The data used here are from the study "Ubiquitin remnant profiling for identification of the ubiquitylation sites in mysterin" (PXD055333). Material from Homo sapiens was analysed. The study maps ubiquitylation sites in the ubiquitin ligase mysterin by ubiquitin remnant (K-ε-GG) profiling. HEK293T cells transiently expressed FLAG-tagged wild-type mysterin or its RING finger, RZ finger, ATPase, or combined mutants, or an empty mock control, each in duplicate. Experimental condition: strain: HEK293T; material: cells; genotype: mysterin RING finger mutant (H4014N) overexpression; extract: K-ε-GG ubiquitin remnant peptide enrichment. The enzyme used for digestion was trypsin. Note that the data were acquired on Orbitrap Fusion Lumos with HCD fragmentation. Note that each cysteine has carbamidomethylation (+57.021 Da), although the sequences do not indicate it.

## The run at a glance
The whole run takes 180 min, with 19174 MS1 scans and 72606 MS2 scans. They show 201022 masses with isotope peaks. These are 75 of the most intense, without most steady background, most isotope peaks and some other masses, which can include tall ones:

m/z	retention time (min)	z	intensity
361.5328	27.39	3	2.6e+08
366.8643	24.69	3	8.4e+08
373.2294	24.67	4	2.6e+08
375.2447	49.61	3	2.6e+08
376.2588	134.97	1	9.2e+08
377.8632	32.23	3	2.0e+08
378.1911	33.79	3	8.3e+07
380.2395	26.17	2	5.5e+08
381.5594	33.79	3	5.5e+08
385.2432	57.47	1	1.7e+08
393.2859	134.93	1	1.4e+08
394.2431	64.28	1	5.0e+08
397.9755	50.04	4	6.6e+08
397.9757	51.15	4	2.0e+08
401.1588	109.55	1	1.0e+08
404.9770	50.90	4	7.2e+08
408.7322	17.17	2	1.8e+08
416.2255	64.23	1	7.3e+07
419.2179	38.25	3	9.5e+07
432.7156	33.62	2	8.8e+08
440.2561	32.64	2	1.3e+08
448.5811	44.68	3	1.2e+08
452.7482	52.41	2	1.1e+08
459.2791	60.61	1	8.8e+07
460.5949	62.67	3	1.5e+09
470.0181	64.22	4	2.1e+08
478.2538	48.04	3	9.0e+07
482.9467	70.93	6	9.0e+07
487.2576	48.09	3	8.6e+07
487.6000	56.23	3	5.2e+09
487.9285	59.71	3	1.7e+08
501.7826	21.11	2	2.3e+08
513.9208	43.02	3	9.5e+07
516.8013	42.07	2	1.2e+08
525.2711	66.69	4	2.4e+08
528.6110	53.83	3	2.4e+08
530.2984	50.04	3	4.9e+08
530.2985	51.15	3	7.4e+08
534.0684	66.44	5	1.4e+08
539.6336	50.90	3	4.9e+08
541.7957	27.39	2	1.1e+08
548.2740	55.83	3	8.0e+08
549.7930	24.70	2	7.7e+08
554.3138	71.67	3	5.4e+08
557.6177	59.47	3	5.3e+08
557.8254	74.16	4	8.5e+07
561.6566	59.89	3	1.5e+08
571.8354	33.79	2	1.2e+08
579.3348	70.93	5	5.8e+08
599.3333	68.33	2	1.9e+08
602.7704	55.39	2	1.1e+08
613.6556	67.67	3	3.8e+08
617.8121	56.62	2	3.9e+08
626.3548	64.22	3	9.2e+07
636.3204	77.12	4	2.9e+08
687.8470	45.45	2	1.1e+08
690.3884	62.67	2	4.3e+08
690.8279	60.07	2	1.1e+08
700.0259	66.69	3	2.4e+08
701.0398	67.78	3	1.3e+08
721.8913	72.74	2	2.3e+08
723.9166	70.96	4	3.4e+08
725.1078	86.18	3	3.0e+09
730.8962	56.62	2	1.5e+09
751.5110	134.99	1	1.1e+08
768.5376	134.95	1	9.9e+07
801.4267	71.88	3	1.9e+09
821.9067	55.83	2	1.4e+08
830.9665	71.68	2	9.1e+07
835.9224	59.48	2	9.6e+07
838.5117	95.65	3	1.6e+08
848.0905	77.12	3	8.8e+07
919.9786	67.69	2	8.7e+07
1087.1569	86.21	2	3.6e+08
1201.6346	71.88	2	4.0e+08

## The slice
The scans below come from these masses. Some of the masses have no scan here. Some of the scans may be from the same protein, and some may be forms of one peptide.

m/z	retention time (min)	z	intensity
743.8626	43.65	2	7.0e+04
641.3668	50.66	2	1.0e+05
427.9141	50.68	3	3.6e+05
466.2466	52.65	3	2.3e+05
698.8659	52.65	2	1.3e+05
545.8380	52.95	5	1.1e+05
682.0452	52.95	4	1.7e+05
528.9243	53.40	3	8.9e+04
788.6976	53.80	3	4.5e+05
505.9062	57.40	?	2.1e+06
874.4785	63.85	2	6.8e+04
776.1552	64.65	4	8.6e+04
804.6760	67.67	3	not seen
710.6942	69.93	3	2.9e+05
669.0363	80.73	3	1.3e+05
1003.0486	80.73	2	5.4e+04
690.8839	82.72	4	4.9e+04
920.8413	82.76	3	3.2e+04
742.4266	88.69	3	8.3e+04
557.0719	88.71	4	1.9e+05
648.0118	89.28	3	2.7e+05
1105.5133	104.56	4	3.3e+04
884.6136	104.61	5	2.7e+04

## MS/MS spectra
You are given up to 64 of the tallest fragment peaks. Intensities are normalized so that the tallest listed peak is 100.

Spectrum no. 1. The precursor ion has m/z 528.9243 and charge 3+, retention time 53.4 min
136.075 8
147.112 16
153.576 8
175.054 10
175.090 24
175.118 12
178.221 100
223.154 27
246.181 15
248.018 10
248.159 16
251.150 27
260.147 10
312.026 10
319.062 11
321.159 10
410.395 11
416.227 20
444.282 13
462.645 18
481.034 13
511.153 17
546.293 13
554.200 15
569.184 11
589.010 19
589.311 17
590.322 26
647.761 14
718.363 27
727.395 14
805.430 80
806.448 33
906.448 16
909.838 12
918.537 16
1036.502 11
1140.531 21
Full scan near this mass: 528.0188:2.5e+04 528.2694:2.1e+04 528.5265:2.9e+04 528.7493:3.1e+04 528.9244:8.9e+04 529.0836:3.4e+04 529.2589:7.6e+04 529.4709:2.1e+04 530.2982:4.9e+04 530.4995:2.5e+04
Proposed peptide: MAK[GG]SFTSEDDLVK
Chance of being right: 99%
Peaks accounted for:
mz,ion
147.11,y_1
246.18,y_2
589.31,y_5
718.36,y_6
906.45,y_8
1140.53,y_10
1036.50,y_9-NH3
175.09,a_2

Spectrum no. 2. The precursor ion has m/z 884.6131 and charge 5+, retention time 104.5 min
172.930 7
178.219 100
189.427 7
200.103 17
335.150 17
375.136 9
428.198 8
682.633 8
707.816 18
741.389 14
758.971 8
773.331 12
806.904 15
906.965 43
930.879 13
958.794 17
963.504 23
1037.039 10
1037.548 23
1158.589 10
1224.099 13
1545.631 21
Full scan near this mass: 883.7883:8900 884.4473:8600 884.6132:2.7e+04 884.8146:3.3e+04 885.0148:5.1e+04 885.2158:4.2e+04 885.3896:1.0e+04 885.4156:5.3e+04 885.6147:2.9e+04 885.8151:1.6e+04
Proposed peptide: AQVCQQAEHSFAGMPCGIMDQFISLMGQK[GG]GHALLIDCR
Chance of being right: 90%
Peaks accounted for:
mz,ion
335.15,y_2
741.39,y_12++
806.90,y_13++
906.97,y_15++
963.50,y_16++
1037.04,y_17++
1158.59,y_19++
1224.10,y_20++
958.79,y_24+++
200.10,b_2
707.82,b_13++
773.33,b_14++
375.14,int. MDQ
428.20,int. PCGI
1037.55,y_17++ iso1

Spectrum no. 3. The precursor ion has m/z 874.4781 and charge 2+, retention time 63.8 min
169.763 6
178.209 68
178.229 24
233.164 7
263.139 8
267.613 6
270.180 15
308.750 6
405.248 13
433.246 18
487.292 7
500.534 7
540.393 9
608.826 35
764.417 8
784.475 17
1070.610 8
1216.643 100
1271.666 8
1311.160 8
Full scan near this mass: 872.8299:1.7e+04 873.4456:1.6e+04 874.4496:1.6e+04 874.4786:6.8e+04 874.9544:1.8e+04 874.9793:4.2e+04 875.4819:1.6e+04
Proposed peptide: VAVYVPGSK[GG]GAPSFVR
Chance of being right: 60%
Peaks accounted for:
mz,ion
1216.64,y_11
608.83,y_11++
270.18,b_3
433.25,b_4
405.25,a_4
263.14,int. VY

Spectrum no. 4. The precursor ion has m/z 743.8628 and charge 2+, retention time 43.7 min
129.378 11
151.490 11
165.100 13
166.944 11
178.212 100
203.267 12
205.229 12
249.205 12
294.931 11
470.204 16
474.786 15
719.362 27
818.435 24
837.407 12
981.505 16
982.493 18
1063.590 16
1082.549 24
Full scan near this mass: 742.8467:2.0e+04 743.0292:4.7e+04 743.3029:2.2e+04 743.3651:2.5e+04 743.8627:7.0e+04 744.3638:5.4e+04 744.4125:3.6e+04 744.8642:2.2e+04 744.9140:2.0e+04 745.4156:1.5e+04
Proposed peptide: EFQTYVK[GG]SQDK
Chance of being right: 65%
Runners-up: EFQTYVKSQDK[GG], 20%
Peaks accounted for, taking the likeliest candidate:
mz,ion
719.36,y_5
818.44,y_6
981.51,y_7
1082.55,y_8

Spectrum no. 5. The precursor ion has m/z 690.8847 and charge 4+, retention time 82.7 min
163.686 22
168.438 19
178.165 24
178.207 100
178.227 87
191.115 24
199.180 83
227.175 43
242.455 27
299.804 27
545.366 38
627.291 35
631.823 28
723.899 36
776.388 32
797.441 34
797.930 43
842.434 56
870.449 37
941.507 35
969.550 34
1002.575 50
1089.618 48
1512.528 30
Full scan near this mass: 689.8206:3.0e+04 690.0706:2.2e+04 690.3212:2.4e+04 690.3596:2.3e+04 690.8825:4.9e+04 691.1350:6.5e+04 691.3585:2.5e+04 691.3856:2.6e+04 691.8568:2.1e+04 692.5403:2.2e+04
Proposed peptide: ILTGGADKNVVVFDK[GG]SSEQILATLK
Chance of being right: 90%
Peaks accounted for:
mz,ion
545.37,y_5
1002.58,y_9
1089.62,y_10
723.90,y_12++
797.44,y_13++
227.18,b_2
969.55,b_10
199.18,a_2

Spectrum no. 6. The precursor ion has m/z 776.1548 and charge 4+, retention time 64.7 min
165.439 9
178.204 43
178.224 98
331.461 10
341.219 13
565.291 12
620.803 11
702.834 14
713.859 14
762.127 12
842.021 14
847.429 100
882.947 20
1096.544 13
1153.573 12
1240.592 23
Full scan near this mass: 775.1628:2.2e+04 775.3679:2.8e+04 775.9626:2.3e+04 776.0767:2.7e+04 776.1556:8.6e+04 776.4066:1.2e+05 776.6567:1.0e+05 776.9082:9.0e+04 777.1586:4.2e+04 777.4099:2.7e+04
Proposed peptide: VEGGVK[GG]GGQIGLQAPGLSVSGPQGHLESGSGK
Chance of being right: 60%
Peaks accounted for:
mz,ion
1096.54,y_11
1153.57,y_12
1240.59,y_13
620.80,y_13++
713.86,y_15++
847.43,y_18++
565.29,y_18+++
882.95,y_19++

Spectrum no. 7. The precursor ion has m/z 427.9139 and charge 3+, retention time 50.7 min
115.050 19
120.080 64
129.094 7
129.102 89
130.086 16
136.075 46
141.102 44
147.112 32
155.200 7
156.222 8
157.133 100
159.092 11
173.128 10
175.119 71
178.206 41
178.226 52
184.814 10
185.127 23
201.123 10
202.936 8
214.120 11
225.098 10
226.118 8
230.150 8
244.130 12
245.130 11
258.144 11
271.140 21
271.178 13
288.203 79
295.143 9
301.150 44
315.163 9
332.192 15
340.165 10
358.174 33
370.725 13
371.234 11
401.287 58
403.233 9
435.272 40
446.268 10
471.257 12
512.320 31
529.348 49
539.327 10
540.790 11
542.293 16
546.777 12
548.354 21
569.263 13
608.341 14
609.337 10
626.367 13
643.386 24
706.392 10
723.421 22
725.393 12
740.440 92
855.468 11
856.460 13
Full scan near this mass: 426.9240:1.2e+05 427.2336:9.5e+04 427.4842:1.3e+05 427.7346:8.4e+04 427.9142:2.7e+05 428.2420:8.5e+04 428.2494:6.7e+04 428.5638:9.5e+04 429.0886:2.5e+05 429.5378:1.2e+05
Proposed peptide: ALK[GG]DPNQLIR
Chance of being right: 99%
Peaks accounted for:
mz,ion
175.12,y_1
288.20,y_2
401.29,y_3
529.35,y_4
643.39,y_5
740.44,y_6
370.73,y_6++
855.47,y_7
185.13,b_2
542.29,b_4
271.18,y_2-NH3
512.32,y_4-NH3
626.37,y_5-NH3
723.42,y_6-NH3
540.79,y_8-NH3++
157.13,a_2
358.17,int. K[GG]D
471.26,int. LK[GG]D
569.26,int. K[GG]DPN

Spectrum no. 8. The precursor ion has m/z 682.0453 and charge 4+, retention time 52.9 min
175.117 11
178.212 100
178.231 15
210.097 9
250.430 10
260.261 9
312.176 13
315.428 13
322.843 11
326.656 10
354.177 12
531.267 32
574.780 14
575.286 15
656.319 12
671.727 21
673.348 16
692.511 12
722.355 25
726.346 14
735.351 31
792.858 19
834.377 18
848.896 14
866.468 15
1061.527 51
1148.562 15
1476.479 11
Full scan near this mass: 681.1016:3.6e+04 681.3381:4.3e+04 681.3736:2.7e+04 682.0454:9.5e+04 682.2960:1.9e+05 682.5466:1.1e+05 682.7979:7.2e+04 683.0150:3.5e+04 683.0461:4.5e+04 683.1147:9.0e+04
Proposed peptide: EK[GG]TYSECEDGTYSPEISWHHR
Chance of being right: 90%
Peaks accounted for:
mz,ion
175.12,y_1
312.18,y_2
722.36,y_5
1061.53,y_8
531.27,y_8++
1148.56,y_9
574.78,y_9++
656.32,y_10++
735.35,y_12++
792.86,y_13++
726.35,y_12-H2O++
354.18,b_2-H2O
834.38,b_6-H2O
575.29,y_9++ iso1

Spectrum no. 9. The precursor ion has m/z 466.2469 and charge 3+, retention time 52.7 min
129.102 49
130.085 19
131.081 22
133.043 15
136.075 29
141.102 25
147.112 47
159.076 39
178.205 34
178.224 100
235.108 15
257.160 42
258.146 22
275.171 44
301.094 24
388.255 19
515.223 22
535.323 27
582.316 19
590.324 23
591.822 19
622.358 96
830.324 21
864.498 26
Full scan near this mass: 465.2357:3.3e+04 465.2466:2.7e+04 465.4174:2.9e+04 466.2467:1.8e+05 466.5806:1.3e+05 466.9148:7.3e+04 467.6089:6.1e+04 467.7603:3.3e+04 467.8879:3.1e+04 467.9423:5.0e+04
Proposed peptide: TGTCLK[GG]SFIQK
Chance of being right: 99%
Peaks accounted for:
mz,ion
147.11,y_1
275.17,y_2
388.26,y_3
535.32,y_4
622.36,y_5
864.50,y_6
159.08,b_2
129.10,y_1-H2O
130.09,y_1-NH3
257.16,y_2-H2O
258.15,y_2-NH3
515.22,b_5-H2O
131.08,a_2
235.11,int. SF
133.04,C(cam) immonium

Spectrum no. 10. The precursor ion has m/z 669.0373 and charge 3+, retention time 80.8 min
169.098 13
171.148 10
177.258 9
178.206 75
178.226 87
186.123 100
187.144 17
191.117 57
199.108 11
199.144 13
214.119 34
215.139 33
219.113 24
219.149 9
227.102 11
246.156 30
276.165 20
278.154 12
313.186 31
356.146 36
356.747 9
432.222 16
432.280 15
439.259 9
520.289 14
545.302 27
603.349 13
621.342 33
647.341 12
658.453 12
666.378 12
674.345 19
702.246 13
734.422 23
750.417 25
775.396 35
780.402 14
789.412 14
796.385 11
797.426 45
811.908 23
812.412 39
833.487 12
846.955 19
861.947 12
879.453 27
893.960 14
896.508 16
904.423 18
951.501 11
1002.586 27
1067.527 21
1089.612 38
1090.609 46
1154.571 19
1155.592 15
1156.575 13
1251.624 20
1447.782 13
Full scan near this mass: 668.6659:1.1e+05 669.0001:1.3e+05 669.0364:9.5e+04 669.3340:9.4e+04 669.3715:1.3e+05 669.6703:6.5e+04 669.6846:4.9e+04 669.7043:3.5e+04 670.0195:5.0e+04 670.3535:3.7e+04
Against scan 5, this peptide measures about 755.42 Da lighter. Recurring here: that scan's y_9, y_10 and y_13++.
Proposed peptide: NVVVFDK[GG]SSEQILATLK
Chance of being right: 99%
Peaks accounted for:
mz,ion
432.28,y_4
658.45,y_6
1002.59,y_9
1089.61,y_10
545.30,y_10++
666.38,y_11++
797.43,y_13++
846.96,y_14++
896.51,y_15++
214.12,b_2
313.19,b_3
674.35,b_6
186.12,a_2
1090.61,y_10 iso1

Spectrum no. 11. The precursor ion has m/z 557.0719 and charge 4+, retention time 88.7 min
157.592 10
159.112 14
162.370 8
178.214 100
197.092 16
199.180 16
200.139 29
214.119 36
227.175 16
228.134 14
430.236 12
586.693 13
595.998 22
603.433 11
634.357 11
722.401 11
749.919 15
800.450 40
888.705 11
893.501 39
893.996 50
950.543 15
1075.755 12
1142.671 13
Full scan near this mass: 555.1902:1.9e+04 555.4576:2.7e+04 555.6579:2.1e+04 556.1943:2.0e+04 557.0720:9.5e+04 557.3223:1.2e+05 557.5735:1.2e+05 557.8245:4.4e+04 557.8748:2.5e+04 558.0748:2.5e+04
Proposed peptide: VNIISVTNK[GG]GLLHSFDLLK
Chance of being right: 90%
Peaks accounted for:
mz,ion
722.40,y_6
430.24,y_7++
1142.67,y_10
749.92,y_12++
800.45,y_13++
893.50,y_15++
596.00,y_15+++
214.12,b_2
197.09,b_2-NH3
894.00,y_15++ iso1

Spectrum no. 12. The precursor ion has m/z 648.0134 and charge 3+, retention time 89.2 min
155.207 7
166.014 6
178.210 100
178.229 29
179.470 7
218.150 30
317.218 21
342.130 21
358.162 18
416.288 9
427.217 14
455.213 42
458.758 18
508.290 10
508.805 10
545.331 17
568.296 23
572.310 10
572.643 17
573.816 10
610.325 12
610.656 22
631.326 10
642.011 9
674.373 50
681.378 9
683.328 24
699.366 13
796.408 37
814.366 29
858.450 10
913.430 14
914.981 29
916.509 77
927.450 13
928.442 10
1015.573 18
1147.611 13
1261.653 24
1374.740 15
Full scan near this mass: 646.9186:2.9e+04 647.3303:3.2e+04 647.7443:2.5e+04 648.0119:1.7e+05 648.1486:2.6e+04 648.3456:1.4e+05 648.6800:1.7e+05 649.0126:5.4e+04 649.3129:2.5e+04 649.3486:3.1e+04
Proposed peptide: IPDEIIDMVK[GG]EEVVAK
Chance of being right: 99%
Peaks accounted for:
mz,ion
218.15,y_2
317.22,y_3
416.29,y_4
545.33,y_5
674.37,y_6
916.51,y_7
458.76,y_7++
1015.57,y_8
508.29,y_8++
573.82,y_9++
1261.65,y_10
631.33,y_10++
1374.74,y_11
914.98,y_15++
455.21,b_4
568.30,b_5
681.38,b_6
796.41,b_7
927.45,b_8
427.22,a_4
642.01,p-H2O+++
342.13,int. PDE
358.16,int. DEI
683.33,int. PDEIID

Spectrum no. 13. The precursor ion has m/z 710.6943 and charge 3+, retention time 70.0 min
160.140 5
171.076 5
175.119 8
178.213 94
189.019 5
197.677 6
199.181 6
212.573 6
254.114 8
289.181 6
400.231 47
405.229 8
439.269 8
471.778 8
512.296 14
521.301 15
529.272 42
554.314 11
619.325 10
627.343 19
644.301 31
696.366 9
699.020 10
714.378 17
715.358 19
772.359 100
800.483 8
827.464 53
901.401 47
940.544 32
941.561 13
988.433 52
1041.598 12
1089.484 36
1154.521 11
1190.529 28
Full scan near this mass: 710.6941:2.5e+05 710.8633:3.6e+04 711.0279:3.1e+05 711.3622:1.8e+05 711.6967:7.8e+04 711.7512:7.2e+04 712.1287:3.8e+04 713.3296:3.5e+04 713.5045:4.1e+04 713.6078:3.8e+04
Proposed peptide: K[GG]DGLVSLLTTSEGADEPQR
Chance of being right: 99%
Peaks accounted for:
mz,ion
175.12,y_1
400.23,y_3
529.27,y_4
644.30,y_5
772.36,y_7
901.40,y_8
988.43,y_9
1089.48,y_10
1190.53,y_11
627.34,b_5
714.38,b_6
827.46,b_7
940.54,b_8
1041.60,b_9
521.30,b_9++
171.08,b_2-NH3++
696.37,b_6-H2O
405.23,b_7-H2O++
512.30,b_9-H2O++

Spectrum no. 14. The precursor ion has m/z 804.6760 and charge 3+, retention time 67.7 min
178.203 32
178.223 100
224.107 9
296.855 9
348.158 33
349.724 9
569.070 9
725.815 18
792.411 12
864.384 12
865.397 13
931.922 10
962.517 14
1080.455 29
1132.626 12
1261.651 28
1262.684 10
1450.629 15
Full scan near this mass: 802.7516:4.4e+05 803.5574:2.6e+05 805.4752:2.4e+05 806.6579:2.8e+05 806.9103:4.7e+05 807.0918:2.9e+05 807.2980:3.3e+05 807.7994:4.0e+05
Proposed peptide: K[GG]MQNWCPSWSEDETLCAR
Chance of being right: 60%
Peaks accounted for:
mz,ion
864.38,y_7
1080.46,y_9
1450.63,y_12
725.82,y_12++

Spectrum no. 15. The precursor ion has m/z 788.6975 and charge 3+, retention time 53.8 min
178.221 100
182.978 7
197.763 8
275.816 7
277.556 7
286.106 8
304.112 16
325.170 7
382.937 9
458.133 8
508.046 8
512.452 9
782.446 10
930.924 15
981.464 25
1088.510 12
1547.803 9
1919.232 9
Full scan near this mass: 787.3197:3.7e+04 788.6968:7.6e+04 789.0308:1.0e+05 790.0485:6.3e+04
Proposed peptide: TSDVTSTKGNEFEDYCLK[GG]R
Chance of being right: 35%
Runners-up: TSDVTSTK[GG]GNEFEDYCLKR, 25%
Peaks accounted for, taking the likeliest candidate:
mz,ion
930.92,y_14++
981.46,y_15++
1088.51,y_17++
304.11,b_3
286.11,b_3-H2O

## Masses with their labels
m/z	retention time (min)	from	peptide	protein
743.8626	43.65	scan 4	EFQTYVK[GG]SQDK (site uncertain)	AP3B1
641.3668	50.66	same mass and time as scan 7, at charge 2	ALK[GG]DPNQLIR	AP3B1
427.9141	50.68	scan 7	ALK[GG]DPNQLIR	AP3B1
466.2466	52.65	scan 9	TGTCLK[GG]SFIQK	EIF2A
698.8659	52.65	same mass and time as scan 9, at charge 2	TGTCLK[GG]SFIQK	EIF2A
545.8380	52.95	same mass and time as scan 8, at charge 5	EK[GG]TYSECEDGTYSPEISWHHR	PTDSS1
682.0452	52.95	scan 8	EK[GG]TYSECEDGTYSPEISWHHR	PTDSS1
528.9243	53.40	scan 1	MAK[GG]SFTSEDDLVK	AP3B1
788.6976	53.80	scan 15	TSDVTSTKGNEFEDYCLK[GG]R (only a guess)	DDX6, if the peptide is right
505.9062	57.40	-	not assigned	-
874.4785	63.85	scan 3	VAVYVPGSK[GG]GAPSFVR (uncertain)	EIF2A, if the peptide is right
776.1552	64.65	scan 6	VEGGVK[GG]GGQIGLQAPGLSVSGPQGHLESGSGK (uncertain)	AHNAK, if the peptide is right
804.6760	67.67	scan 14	K[GG]MQNWCPSWSEDETLCAR (uncertain)	EIF2A, if the peptide is right
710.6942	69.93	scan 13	K[GG]DGLVSLLTTSEGADEPQR	GALK1
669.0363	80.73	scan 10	NVVVFDK[GG]SSEQILATLK	PRPF19
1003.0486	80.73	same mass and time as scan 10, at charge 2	NVVVFDK[GG]SSEQILATLK	PRPF19
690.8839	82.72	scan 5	ILTGGADKNVVVFDK[GG]SSEQILATLK	PRPF19
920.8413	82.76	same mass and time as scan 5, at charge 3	ILTGGADKNVVVFDK[GG]SSEQILATLK	PRPF19
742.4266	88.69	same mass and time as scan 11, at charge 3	VNIISVTNK[GG]GLLHSFDLLK	EIF2A
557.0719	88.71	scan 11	VNIISVTNK[GG]GLLHSFDLLK	EIF2A
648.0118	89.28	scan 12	IPDEIIDMVK[GG]EEVVAK	LSM4
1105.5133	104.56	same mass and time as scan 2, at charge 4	AQVCQQAEHSFAGMPCGIMDQFISLMGQK[GG]GHALLIDCR	GALK1
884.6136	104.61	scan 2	AQVCQQAEHSFAGMPCGIMDQFISLMGQK[GG]GHALLIDCR	GALK1

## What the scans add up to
- Scans 1, 4 and 7: 3 peptides of AP-3 complex subunit beta-1 (AP3B1, O00203). These scans cover residues 123-132, 408-418 and 521-533 of its 1094 residues.
- Scans 2 and 13: 2 peptides of Galactokinase (GALK1, P51570). These scans cover residues 69-87 and 167-204 of its 392 residues.
- Scans 5 and 10: 2 peptides of Pre-mRNA-processing factor 19 (PRPF19, Q9UMS4). These scans cover residues 237-261 of its 504 residues.
- Scans 9 and 11: 2 peptides of Eukaryotic translation initiation factor 2A (EIF2A, Q9BY44). These scans cover residues 59-77 and 116-126 of its 585 residues. Scans 3 and 14 may belong here too.